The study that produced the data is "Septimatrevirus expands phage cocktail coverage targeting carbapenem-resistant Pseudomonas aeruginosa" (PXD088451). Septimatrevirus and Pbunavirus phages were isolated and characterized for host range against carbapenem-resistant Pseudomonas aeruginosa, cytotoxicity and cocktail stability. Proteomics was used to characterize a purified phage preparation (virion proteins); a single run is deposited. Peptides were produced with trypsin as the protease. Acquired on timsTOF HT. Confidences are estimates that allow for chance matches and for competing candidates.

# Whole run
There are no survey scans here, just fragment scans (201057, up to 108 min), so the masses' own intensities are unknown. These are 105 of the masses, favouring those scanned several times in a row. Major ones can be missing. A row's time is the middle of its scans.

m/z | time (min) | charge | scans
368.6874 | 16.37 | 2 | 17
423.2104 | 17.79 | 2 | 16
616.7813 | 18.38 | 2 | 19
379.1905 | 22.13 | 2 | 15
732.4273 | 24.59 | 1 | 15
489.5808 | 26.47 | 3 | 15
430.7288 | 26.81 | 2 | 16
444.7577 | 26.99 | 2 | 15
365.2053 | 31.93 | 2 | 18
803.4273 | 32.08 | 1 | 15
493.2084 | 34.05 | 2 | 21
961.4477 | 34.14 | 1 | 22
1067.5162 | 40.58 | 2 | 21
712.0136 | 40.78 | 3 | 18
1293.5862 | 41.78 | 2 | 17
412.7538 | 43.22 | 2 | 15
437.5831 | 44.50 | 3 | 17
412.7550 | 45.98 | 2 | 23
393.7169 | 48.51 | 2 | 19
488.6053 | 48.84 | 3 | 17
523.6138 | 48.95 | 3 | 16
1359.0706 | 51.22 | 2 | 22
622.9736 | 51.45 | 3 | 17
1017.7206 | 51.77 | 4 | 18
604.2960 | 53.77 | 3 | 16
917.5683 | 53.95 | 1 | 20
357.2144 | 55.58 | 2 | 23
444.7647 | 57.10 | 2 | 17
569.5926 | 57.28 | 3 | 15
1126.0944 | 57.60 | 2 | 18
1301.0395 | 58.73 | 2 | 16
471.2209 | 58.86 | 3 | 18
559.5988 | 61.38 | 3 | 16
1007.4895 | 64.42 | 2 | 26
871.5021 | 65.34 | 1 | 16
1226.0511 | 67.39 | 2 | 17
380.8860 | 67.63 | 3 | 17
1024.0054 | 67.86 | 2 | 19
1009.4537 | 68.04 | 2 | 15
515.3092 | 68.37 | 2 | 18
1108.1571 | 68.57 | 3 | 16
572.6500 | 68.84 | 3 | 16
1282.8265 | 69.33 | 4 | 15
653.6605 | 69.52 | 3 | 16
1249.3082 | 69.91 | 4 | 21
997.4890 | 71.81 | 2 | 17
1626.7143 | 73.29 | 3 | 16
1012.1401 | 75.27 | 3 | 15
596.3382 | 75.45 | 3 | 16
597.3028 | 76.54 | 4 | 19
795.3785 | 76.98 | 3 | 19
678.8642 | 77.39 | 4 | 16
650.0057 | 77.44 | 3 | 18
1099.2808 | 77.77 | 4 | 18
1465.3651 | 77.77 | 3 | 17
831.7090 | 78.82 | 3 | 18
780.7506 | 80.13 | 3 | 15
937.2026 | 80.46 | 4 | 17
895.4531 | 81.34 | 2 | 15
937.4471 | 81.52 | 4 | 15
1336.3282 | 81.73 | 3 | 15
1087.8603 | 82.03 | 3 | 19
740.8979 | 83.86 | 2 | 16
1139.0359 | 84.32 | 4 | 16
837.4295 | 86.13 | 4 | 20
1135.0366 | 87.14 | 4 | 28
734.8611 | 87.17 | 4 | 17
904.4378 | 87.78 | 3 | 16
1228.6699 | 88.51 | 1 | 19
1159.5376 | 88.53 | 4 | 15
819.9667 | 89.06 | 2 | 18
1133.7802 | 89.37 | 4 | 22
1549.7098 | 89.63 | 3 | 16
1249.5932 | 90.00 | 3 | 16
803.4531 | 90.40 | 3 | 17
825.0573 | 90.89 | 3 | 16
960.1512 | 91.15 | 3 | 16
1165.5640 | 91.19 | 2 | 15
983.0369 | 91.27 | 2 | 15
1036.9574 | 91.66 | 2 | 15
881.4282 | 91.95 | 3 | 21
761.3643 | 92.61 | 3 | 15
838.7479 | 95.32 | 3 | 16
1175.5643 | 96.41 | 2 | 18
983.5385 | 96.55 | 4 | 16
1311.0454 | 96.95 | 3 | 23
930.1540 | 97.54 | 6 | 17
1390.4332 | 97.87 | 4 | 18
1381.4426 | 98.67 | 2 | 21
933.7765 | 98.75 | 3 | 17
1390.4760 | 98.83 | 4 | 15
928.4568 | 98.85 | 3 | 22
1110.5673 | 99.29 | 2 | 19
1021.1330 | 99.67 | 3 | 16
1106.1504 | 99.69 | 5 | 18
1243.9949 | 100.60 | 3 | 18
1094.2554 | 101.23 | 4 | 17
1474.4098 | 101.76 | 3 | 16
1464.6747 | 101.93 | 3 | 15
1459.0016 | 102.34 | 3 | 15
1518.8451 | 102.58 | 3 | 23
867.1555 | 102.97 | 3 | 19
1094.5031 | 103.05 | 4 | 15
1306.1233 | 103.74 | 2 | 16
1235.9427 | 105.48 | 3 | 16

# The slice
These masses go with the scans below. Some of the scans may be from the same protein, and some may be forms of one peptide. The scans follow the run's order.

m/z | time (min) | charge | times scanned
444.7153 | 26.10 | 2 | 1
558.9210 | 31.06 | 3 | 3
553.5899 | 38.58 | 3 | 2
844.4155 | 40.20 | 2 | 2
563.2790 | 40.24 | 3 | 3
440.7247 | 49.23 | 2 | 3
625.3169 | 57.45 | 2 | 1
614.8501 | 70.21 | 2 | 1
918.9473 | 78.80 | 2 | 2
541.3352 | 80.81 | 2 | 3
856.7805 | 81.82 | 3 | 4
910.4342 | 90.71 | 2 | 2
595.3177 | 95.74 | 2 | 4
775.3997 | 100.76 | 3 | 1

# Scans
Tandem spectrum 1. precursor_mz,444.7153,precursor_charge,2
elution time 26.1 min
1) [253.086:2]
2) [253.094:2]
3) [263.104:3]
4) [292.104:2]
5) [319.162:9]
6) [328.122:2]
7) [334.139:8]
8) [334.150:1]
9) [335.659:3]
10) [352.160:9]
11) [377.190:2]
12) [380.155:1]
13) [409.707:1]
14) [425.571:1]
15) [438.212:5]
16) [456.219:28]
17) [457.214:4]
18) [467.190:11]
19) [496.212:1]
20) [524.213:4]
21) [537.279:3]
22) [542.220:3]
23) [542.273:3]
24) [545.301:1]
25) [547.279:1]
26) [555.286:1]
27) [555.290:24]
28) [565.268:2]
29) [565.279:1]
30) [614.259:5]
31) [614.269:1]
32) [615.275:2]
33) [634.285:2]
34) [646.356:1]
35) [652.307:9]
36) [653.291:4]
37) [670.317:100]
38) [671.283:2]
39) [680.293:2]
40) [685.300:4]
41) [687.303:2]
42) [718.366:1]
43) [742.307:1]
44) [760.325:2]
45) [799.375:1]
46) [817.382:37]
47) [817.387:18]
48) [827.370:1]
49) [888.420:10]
Fragment annotation:
319.162: y3+ +DGK
456.219: y4+ +H
555.290: y5+ +V
670.317: y6+ +D
335.659: y6++
817.382: y7+ +F
334.139: b3+ +AFD
685.300: b6+ +VHD
742.307: b7+ +G
438.212: y4-H2O+
537.279: y5-H2O+
652.307: y6-H2O+
653.291: y6-NH3+
799.375: y7-H2O+
334.150: b6-H2O++
888.420: precursor+
253.094: int HD
263.104: int FD
352.160: int DVH
467.190: int DVHD
Interpretation: AFDVHDGK
Certainty: 99%

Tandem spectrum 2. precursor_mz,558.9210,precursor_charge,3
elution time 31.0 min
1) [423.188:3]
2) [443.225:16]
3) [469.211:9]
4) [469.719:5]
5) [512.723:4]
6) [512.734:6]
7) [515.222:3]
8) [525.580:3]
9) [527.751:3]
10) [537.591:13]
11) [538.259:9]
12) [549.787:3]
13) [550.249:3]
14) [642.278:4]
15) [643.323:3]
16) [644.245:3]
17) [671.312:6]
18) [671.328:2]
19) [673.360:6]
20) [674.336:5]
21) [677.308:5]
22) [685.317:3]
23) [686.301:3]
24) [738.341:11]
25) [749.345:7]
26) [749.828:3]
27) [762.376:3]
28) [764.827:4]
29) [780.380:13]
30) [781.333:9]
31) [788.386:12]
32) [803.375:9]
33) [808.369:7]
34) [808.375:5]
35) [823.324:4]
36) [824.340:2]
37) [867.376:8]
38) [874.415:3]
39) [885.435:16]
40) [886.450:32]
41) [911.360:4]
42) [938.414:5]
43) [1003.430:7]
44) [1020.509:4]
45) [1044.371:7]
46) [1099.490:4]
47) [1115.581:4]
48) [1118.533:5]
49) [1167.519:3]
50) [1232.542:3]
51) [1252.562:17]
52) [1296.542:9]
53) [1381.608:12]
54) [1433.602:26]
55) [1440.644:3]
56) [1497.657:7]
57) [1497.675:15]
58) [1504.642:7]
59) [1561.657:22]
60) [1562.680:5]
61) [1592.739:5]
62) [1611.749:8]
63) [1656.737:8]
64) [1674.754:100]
Fragment annotation:
423.188: y3+ +EM(ox)K
738.341: y6+ +SID
867.376: y7+ +E
1296.542: y10+ +EYH
1433.602: y11+ +H
1504.642: y12+ +A
1561.657: y13+ +G
781.333: y13++
671.312: b6+
808.375: b7+ +H
469.211: b8++ +E
512.723: b9++ +S
1252.562: b11+ +ID
1381.608: b12+ +E
764.827: b13++ +M(ox)
674.336: y6-CH4SO+
803.375: y7-CH4SO+
1232.542: y10-CH4SO+
1440.644: y12-CH4SO+
1497.657: y13-CH4SO+
643.323: a6+
780.380: a7+
537.591: precursor-CH4SO+++
1674.754: precursor+
Interpretation: LGAHEYHESIDEM(ox)K
Certainty: 99%

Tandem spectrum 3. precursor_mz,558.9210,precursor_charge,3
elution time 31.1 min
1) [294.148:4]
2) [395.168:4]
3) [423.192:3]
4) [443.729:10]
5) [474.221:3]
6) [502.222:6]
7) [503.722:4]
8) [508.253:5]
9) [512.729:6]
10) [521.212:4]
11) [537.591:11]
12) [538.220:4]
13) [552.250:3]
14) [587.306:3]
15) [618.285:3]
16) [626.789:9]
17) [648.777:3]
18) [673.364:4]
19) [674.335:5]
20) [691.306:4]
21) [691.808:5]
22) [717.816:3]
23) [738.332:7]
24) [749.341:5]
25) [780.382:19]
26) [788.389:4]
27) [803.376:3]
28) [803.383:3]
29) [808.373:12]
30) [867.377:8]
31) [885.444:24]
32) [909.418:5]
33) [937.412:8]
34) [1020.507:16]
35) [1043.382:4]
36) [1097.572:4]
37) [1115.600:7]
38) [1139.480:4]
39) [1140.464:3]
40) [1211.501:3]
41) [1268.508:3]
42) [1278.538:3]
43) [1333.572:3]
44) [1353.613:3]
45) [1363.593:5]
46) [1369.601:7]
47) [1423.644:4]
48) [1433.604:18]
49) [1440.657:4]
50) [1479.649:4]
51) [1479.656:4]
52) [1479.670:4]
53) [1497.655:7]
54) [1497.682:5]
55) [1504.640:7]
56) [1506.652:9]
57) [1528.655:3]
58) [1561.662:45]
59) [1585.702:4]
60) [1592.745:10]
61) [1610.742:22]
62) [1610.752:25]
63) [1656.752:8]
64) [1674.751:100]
Same precursor as scan 2 and at about the same time. The peaks in common include that scan's b7+, b9++, y3+, y6+, y7+, y11+, y12+ and y13+.
Fragment annotation:
294.148: y2+ +M(ox)K
423.192: y3+ +E
538.220: y4+ +D
738.332: y6+ +SI
867.377: y7+ +E
648.777: y10++ +EYH
1433.604: y11+ +H
1504.640: y12+ +A
502.222: y12+++
1561.662: y13+ +G
508.253: b5+
808.373: b7+ +YH
937.412: b8+ +E
512.729: b9++ +S
626.789: b11++ +ID
691.306: b12++ +E
474.221: y4-CH4SO+
587.306: y5-CH4SO+
674.335: y6-CH4SO+
803.383: y7-CH4SO+
1278.538: y10-H2O+
1369.601: y11-CH4SO+
1497.655: y13-CH4SO+
503.722: b9-H2O++
1363.593: b12-H2O+
780.382: a7+
909.418: a8+
537.591: precursor-CH4SO+++
1674.751: precursor+
395.168: int GAHE
691.808: b12++ isotope
Interpretation: LGAHEYHESIDEM(ox)K
Certainty: 99%

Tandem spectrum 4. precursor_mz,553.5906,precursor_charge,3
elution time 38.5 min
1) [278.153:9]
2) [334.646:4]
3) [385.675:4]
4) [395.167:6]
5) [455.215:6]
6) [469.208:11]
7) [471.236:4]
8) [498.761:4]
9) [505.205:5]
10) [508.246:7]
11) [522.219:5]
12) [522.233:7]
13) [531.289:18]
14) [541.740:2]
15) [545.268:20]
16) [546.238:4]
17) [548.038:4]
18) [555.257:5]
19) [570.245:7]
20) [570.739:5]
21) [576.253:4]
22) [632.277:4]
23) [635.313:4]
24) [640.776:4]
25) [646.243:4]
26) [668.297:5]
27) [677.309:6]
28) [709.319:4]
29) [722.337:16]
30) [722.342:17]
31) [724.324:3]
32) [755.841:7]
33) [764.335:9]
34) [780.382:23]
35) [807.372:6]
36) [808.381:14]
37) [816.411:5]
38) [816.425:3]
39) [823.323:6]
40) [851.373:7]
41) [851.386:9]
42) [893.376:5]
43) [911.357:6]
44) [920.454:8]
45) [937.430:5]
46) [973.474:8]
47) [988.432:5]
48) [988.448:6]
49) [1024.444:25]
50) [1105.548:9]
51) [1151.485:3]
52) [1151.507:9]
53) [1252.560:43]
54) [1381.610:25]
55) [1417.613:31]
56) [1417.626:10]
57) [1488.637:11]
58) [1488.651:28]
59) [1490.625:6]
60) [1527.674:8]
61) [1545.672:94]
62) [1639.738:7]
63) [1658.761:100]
Against scan 2, this peptide measures about 15.99 Da lighter. Recurring here: scan 2's b7+, b8++, b11+ and b12+. Moved by the same mass: that scan's y6+ to 722.337, y7+ to 851.386, y11+ to 1417.613, y12+ to 1488.637, y13+ to 1545.672.
Fragment annotation:
278.153: y2+ +MK
522.219: y4+ +DE
635.313: y5+ +I
722.337: y6+ +S
851.386: y7+ +E
988.448: y8+ +H
1151.507: y9+ +Y
576.253: y9++
640.776: y10++ +E
1417.613: y11+ +H
709.319: y11++
1488.637: y12+ +A
1545.672: y13+ +G
508.246: b5+
808.381: b7+ +YH
937.430: b8+ +E
469.208: b8++
1024.444: b9+ +S
1252.560: b11+ +ID
1381.610: b12+ +E
505.205: y4-NH3+
1527.674: y13-H2O+
764.335: y13-H2O++
780.382: a7+
1658.761: precursor+
395.167: int GAHE
Interpretation: LGAHEYHESIDEMK
Certainty: 99%

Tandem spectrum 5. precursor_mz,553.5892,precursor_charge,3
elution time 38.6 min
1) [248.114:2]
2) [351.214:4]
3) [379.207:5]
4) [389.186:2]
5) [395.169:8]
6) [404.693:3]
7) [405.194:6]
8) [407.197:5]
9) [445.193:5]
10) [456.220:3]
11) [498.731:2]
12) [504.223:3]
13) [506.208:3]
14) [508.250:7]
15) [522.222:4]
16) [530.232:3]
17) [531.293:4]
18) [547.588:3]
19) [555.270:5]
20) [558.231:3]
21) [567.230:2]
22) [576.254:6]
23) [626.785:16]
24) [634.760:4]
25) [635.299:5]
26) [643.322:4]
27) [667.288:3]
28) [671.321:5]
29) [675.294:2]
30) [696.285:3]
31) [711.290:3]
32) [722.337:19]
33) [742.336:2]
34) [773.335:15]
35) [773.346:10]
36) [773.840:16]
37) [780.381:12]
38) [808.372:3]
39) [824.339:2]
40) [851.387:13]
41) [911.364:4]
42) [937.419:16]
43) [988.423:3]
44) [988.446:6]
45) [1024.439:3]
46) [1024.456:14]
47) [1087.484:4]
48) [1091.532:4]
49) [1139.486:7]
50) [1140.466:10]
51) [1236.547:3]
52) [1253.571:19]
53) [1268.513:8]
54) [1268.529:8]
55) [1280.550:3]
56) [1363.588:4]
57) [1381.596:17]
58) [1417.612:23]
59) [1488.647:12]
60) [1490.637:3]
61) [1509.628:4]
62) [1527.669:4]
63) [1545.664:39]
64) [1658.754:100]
The same precursor as scan 4 and at about the same time. Recurring here: scan 4's y5+, y6+, y7+, y8+, y9++, y11+, y12+ and y13+.
Fragment annotation:
407.197: y3+ +EMK
522.222: y4+ +D
635.299: y5+ +I
722.337: y6+ +S
851.387: y7+ +E
988.446: y8+ +H
576.254: y9++ +Y
1280.550: y10+ +E
1417.612: y11+ +H
1488.647: y12+ +A
1545.664: y13+ +G
773.335: y13++
379.207: b4+
508.250: b5+ +E
671.321: b6+ +Y
808.372: b7+ +H
404.693: b7++
937.419: b8+ +E
1024.456: b9+ +S
626.785: b11++ +ID
1381.596: b12+ +E
389.186: y3-H2O+
1527.669: y13-H2O+
1363.588: b12-H2O+
351.214: a4+
643.322: a6+
780.381: a7+
547.588: precursor-H2O+++
1658.754: precursor+
395.169: int GAHE
445.193: int ESID
567.230: int HEYH
773.840: y13++ isotope
Interpretation: LGAHEYHESIDEMK
Certainty: 99%

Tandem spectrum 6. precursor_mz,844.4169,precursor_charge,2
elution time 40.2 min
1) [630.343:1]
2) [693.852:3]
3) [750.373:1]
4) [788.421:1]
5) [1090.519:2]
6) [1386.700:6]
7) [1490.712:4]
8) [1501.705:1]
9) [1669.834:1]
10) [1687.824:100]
Fragment annotation:
1090.519: y10+
1386.700: y13+ +PAK
693.852: y13++
1501.705: y14+ +D
1687.824: precursor+
Interpretation: SVDPAKPDDYGPAVEK
Certainty: 60%

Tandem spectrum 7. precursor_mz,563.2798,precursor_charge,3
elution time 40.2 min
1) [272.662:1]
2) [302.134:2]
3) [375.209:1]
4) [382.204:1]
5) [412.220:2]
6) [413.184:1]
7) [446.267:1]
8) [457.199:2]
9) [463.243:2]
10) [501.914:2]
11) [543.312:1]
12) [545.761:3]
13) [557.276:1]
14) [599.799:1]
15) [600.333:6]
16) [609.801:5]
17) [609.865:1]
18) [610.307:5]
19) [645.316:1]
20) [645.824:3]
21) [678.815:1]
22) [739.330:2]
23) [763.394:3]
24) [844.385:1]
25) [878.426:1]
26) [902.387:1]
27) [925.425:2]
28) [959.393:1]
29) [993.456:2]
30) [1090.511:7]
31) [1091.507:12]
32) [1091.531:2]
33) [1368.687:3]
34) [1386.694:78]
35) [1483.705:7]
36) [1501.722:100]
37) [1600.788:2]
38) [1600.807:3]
Fragment annotation:
446.267: y4+
543.312: y5+ +P
600.333: y6+ +G
763.394: y7+ +Y
382.204: y7++
878.426: y8+ +D
993.456: y9+ +D
1090.511: y10+ +P
545.761: y10++
609.801: y11++ +K
645.316: y12++ +A
1386.694: y13+ +P
1501.722: y14+ +D
1600.788: y15+ +V
302.134: b3+ +SVD
925.425: b9+
1368.687: y13-H2O+
1483.705: y14-H2O+
557.276: precursor-H2O+++
412.220: int DPAK
610.307: y11++ isotope
Interpretation: SVDPAKPDDYGPAVEK
Certainty: 99%

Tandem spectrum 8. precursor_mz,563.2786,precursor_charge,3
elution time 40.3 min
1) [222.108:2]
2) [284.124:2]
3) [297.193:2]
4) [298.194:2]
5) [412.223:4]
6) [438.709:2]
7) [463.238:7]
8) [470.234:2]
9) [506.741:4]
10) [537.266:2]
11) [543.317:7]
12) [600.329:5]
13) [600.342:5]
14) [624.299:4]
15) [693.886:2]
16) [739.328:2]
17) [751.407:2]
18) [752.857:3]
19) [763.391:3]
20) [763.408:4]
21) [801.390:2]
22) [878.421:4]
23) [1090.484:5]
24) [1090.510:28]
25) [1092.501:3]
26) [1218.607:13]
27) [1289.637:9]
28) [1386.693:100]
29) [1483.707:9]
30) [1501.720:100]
The same precursor as scan 7 and at about the same time. Recurring here: that scan's y5+, y6+, y7+, y8+, y10+, y13+ and y14+.
Fragment annotation:
543.317: y5+
600.329: y6+ +G
763.391: y7+ +Y
878.421: y8+ +D
1090.510: y10+ +PD
1218.607: y11+ +K
1289.637: y12+ +A
1386.693: y13+ +P
1501.720: y14+ +D
1483.707: y14-H2O+
284.124: b3-H2O+
297.193: int PAK
624.299: int PAKPDD
Interpretation: SVDPAKPDDYGPAVEK
Certainty: 99%

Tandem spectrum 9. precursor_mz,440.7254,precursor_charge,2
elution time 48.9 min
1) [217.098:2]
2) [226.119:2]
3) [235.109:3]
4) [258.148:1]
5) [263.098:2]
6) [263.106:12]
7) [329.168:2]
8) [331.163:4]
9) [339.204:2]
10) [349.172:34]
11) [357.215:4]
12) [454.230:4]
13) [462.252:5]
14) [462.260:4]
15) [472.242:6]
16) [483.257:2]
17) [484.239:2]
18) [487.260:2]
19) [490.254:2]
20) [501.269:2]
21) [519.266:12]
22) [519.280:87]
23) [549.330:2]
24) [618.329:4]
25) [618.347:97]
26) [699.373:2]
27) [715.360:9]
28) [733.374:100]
Fragment annotation:
349.172: y3+ +SDK
462.252: y4+ +L
519.280: y5+ +G
618.347: y6+ +V
733.374: y7+ +D
263.106: b2+ +FD
331.163: y3-H2O+
501.269: y5-H2O+
715.360: y7-H2O+
235.109: a2+
258.148: int GLS
357.215: int VGLS
Interpretation: FDVGLSDK
Certainty: 99%

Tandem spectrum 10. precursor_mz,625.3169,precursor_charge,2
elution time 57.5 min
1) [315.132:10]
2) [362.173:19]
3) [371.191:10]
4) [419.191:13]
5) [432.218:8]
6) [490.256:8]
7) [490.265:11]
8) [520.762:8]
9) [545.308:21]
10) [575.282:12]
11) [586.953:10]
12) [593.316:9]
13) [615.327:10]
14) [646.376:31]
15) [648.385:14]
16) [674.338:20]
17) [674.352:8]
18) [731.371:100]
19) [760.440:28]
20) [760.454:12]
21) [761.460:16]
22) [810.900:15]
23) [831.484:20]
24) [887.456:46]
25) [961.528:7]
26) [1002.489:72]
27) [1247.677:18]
Fragment annotation:
432.218: y4+
545.308: y5+ +L
674.352: y6+ +E
731.371: y7+ +G
887.456: y9+ +GV
1002.489: y10+ +D
362.173: b3+ +VFD
419.191: b4+ +G
575.282: b6+ +VG
371.191: int LEAG
Interpretation: VFDGVGELEAGR selected as M+1
Certainty: 99%

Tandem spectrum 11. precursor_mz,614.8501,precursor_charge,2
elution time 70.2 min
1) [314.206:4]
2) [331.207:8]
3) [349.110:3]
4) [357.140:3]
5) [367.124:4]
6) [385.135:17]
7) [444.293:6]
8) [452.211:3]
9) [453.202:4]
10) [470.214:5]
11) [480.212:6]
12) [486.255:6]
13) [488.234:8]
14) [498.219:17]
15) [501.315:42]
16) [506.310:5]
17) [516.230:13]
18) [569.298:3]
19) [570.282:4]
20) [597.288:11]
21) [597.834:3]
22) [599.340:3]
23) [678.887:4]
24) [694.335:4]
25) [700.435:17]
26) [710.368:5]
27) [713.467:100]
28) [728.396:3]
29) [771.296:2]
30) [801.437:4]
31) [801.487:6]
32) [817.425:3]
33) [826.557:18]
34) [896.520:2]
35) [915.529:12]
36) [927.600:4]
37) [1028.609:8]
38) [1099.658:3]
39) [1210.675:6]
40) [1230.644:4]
Fragment annotation:
331.207: y3+ +GVR
444.293: y4+ +I
501.315: y5+ +G
713.467: y7+ +VL
826.557: y8+ +L
927.600: y9+ +T
1099.658: y11+ +GD
516.230: b5+
385.135: b4-H2O+
498.219: b5-H2O+
597.288: b6-H2O+
710.368: b7-H2O+
488.234: a5+
Interpretation: EGDTLVLGIGVR
Certainty: 99%
Likely interfering peptide: SILNTPTLTIR/2 at m/z 614.87, with b3+ 314.206, y6+ 700.435, y7+ 801.487, y8+ 915.529, y9+ 1028.609

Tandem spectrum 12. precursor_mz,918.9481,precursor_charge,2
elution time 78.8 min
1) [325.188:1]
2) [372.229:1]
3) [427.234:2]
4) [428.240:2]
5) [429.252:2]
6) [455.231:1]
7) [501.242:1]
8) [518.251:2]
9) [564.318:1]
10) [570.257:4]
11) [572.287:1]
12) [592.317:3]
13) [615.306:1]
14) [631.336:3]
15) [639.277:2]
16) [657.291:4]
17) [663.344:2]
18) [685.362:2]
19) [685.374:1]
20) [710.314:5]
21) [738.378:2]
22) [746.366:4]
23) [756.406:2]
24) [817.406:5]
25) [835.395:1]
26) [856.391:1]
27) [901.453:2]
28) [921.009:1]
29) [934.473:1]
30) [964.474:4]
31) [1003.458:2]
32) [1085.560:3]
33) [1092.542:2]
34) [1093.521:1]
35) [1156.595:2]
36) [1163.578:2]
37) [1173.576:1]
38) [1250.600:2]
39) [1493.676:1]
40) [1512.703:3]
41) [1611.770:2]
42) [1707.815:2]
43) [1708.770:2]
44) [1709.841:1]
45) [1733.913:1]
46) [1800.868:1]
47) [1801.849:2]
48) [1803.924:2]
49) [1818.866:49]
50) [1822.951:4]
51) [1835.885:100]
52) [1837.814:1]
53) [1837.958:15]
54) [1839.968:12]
Fragment annotation:
518.251: y4+
631.336: y5+ +L
746.366: y6+ +D
817.406: y7+ +A
964.474: y8+ +F
1092.542: y9+ +Q
1163.578: y10+ +A
1250.600: y11+ +S
1512.703: y13+ +FD
1611.770: y14+ +V
325.188: b3+ +QPV
455.231: b4-NH3+
570.257: b5-NH3+
657.291: b6-NH3+
856.391: b8-NH3+
1003.458: b9-NH3+
Interpretation: QPVFDSAQFADLDLDR
Certainty: 99%

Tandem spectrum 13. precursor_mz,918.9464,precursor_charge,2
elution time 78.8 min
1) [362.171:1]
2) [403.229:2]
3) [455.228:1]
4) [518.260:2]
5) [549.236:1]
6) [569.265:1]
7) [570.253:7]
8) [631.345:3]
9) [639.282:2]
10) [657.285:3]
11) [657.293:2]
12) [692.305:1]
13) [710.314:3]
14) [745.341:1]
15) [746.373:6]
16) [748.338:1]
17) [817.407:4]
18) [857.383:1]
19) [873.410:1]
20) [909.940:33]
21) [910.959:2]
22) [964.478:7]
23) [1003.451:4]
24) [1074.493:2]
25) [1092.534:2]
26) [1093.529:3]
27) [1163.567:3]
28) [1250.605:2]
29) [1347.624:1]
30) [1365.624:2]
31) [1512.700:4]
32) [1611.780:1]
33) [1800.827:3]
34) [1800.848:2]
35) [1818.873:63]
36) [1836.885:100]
The same precursor as scan 12 and at about the same time. Recurring here: scan 12's y6+, y7+, y8+, y9+, y10+, y11+, y13+ and y14+.
Fragment annotation:
403.229: y3+ +LDR
518.260: y4+ +D
631.345: y5+ +L
746.373: y6+ +D
817.407: y7+ +A
964.478: y8+ +F
1092.534: y9+ +Q
1163.567: y10+ +A
1250.605: y11+ +S
1365.624: y12+ +D
1512.700: y13+ +F
1611.780: y14+ +V
745.341: b7+
873.410: b8+ +Q
1347.624: y12-H2O+
748.338: y13-NH3++
455.228: b4-NH3+
569.265: b5-H2O+
570.253: b5-NH3+
657.285: b6-NH3+
1003.451: b9-NH3+
1074.493: b10-NH3+
909.940: precursor-H2O++
1836.885: precursor+
362.171: int VFD
Interpretation: QPVFDSAQFADLDLDR
Certainty: 99%

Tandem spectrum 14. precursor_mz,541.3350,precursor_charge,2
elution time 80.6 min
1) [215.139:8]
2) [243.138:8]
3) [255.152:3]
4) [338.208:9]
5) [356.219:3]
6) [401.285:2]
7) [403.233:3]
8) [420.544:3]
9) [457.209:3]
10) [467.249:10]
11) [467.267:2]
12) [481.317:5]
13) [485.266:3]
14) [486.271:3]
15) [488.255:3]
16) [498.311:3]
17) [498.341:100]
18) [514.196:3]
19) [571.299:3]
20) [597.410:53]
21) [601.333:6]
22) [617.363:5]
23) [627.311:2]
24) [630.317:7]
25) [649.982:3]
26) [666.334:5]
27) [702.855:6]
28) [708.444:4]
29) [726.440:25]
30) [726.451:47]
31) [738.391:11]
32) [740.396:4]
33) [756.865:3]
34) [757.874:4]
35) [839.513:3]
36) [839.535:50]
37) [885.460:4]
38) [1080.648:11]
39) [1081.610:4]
Fragment annotation:
401.285: y3+ +LLR
498.341: y4+ +P
597.410: y5+ +V
726.451: y6+ +E
839.535: y7+ +L
356.219: b3+ +EIL
485.266: b4+ +E
481.317: y4-NH3+
708.444: y6-H2O+
338.208: b3-H2O+
467.249: b4-H2O+
215.139: a2+
Interpretation: EILEVPLLR
Certainty: 99%

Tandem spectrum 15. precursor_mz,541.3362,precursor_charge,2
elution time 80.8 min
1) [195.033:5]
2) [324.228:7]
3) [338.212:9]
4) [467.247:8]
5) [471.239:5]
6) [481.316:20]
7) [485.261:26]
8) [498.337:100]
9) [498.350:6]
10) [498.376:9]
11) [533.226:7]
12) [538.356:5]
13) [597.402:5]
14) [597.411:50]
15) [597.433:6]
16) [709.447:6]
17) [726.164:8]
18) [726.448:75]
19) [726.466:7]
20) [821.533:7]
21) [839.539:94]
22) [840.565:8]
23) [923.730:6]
The same precursor as scan 14 and at about the same time. The peaks in common include scan 14's b4+, y4+, y5+, y6+ and y7+.
Fragment annotation:
498.337: y4+
597.411: y5+ +V
726.448: y6+ +E
839.539: y7+ +L
485.261: b4+
481.316: y4-NH3+
821.533: y7-H2O+
338.212: b3-H2O+
467.247: b4-H2O+
324.228: int PLL
Interpretation: EILEVPLLR
Certainty: 99%

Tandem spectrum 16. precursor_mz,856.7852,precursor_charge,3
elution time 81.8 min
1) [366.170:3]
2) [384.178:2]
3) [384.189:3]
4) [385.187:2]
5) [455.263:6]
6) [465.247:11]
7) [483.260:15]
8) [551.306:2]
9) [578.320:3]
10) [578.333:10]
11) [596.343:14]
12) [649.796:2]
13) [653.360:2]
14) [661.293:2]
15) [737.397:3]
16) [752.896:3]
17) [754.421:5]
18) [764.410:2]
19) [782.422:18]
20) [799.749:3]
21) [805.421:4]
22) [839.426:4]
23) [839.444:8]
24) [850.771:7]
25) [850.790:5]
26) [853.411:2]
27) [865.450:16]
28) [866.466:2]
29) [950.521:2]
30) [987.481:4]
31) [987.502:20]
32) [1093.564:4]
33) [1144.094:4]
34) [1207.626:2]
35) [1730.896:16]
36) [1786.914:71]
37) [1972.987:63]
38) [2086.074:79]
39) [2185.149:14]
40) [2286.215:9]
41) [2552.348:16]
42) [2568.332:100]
Fragment annotation:
752.896: y13++
865.450: y16++ +PGA
1786.914: y17+ +G
1972.987: y18+ +W
2086.074: y19+ +L
2185.149: y20+ +V
2286.215: y21+ +T
1207.626: y22++ +Q
805.421: y22+++
384.189: b4+
483.260: b5+ +V
596.343: b6+ +L
782.422: b7+ +W
839.444: b8+ +G
465.247: b5-H2O+
578.333: b6-H2O+
764.410: b7-H2O+
455.263: a5+
850.771: precursor-H2O+++
2568.332: precursor+
Interpretation: GPQTVLWGPGASAGTILFEREPER
Certainty: 90%

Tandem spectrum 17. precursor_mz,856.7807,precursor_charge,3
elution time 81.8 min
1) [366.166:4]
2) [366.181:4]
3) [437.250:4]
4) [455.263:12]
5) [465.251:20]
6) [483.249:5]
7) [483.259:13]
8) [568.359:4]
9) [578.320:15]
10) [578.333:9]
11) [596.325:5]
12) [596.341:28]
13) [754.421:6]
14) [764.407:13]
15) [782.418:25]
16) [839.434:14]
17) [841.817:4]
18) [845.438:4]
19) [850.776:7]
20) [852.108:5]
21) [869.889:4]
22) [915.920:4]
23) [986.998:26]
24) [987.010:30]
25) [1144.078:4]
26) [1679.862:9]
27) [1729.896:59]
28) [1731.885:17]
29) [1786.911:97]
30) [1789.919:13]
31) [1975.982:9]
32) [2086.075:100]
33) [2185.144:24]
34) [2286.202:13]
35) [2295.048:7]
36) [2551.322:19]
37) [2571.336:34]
Same precursor as scan 16 and at about the same time. The peaks in common include scan 16's b5+, b6+, b7+, b8+, y17+, y19+, y20+ and y21+.
Fragment annotation:
1729.896: y16+
1786.911: y17+ +G
986.998: y18++ +W
2086.075: y19+ +L
2185.144: y20+ +V
2286.202: y21+ +T
483.259: b5+
596.341: b6+ +L
782.418: b7+ +W
839.434: b8+ +G
366.181: b4-H2O+
465.251: b5-H2O+
578.333: b6-H2O+
764.407: b7-H2O+
455.263: a5+
754.421: a7+
850.776: precursor-H2O+++
Interpretation: GPQTVLWGPGASAGTILFEREPER
Certainty: 90%

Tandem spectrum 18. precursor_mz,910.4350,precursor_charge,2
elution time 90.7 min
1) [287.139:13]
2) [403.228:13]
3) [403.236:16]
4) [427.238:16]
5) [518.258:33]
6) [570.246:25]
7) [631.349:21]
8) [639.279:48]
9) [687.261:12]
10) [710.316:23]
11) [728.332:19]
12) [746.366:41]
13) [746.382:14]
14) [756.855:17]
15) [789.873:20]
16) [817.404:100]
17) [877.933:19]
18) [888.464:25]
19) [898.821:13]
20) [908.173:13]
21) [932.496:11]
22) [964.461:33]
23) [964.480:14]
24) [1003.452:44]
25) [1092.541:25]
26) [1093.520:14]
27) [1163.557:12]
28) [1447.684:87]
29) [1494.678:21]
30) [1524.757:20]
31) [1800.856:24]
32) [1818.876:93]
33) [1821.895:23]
Relative to scan 13, this peptide measures about 17.02 Da lighter. Recurring here: scan 13's y3+, y4+, y5+, y6+, y7+, y8+, y9+ and y10+. Shifted by that mass: scan 13's b7+ to 728.332.
Fragment annotation:
403.228: y3+ +LDR
518.258: y4+ +D
631.349: y5+ +L
746.366: y6+ +D
817.404: y7+ +A
964.480: y8+ +F
1092.541: y9+ +Q
1163.557: y10+ +A
756.855: y13++ +FDS
570.246: b5+
728.332: b7+ +SA
1003.452: b9+ +QF
1494.678: y13-H2O+
639.279: b6-H2O+
710.316: b7-H2O+
Interpretation: (pyro)-QPVFDSAQFADLDLDR
Certainty: 99%

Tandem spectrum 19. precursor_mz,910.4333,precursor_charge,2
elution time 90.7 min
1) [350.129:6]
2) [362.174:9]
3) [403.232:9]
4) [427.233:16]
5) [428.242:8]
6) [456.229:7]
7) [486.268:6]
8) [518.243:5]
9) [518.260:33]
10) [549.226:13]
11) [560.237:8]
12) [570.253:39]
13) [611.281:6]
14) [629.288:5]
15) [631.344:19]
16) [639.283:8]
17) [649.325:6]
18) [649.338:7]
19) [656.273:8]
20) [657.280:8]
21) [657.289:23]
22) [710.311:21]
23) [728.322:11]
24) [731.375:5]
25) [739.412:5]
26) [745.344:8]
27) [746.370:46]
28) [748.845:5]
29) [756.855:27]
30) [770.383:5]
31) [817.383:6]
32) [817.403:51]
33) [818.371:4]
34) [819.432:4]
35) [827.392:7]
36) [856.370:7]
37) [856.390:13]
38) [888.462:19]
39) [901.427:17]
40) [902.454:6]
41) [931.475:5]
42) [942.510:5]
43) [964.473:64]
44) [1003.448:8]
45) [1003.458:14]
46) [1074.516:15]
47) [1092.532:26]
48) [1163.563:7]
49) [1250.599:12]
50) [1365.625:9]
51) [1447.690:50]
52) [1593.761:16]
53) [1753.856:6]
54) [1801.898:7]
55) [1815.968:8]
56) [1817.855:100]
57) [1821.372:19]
The same precursor as scan 18 and at about the same time. The peaks in common include that scan's y4+, y5+, y6+, y7+, y8+, y9+, y10+ and y13++.
Fragment annotation:
403.232: y3+ +LDR
518.260: y4+ +D
631.344: y5+ +L
746.370: y6+ +D
817.403: y7+ +A
964.473: y8+ +F
1092.532: y9+ +Q
1163.563: y10+ +A
1250.599: y11+ +S
1365.625: y12+ +D
756.855: y13++ +F
570.253: b5+
657.289: b6+ +S
728.322: b7+ +A
856.390: b8+ +Q
1003.448: b9+ +F
1074.516: y9-H2O+
1593.761: y14-H2O+
639.283: b6-H2O+
710.311: b7-H2O+
901.427: precursor-H2O++
362.174: int VFD
Interpretation: (pyro)-QPVFDSAQFADLDLDR
Certainty: 99%

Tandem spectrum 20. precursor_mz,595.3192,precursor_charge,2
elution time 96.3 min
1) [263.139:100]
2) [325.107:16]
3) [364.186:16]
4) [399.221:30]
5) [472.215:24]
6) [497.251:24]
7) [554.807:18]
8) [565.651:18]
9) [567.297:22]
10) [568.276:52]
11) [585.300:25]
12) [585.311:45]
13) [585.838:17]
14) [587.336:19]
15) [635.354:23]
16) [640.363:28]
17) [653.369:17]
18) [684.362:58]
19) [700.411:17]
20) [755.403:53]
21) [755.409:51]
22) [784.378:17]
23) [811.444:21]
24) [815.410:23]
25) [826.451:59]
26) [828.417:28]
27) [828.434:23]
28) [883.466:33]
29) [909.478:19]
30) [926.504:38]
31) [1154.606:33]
Fragment annotation:
263.139: y2+ +PF
364.186: y3+ +T
472.215: b4+
585.300: b5+ +L
684.362: b6+ +V
755.409: b7+ +A
826.451: b8+ +A
700.411: y7-H2O+
567.297: b5-H2O+
909.478: b9-H2O+
399.221: int GVEL
Interpretation: WGVELVAATPF
Certainty: 99%

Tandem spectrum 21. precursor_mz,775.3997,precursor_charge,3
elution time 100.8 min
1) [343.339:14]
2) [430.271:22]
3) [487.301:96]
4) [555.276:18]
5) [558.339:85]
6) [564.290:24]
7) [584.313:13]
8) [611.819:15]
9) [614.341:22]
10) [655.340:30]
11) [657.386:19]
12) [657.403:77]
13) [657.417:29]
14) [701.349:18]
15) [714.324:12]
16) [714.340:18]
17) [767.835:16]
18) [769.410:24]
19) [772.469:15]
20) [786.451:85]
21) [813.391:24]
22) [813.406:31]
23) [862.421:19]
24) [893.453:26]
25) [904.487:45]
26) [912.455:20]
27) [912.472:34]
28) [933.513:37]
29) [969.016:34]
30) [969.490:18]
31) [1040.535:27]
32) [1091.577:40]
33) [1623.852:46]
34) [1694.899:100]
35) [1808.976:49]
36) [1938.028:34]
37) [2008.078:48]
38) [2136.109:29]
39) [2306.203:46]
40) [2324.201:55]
Fragment annotation:
1623.852: y14+
1694.899: y15+ +A
904.487: y16++ +L
969.016: y17++ +E
2008.078: y18+ +A
2136.109: y20+ +GA
701.349: b8+
769.410: precursor-H2O+++
2324.201: precursor+
Interpretation: STGAAELAAQLSEVLMHPETLR
Certainty: 55%

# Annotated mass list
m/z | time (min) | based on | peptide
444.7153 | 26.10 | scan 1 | AFDVHDGK
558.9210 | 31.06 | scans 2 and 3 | LGAHEYHESIDEM(ox)K
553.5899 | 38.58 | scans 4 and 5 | LGAHEYHESIDEMK
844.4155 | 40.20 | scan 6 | SVDPAKPDDYGPAVEK (uncertain)
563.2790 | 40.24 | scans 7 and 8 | SVDPAKPDDYGPAVEK
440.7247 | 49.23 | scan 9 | FDVGLSDK
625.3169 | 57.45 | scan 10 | VFDGVGELEAGR selected as M+1
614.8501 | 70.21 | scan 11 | EGDTLVLGIGVR
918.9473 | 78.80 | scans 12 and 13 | QPVFDSAQFADLDLDR
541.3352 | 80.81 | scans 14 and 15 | EILEVPLLR
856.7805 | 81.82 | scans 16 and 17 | GPQTVLWGPGASAGTILFEREPER
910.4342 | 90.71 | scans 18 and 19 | (pyro)-QPVFDSAQFADLDLDR
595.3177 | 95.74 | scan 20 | WGVELVAATPF
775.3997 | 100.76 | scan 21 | STGAAELAAQLSEVLMHPETLR (uncertain)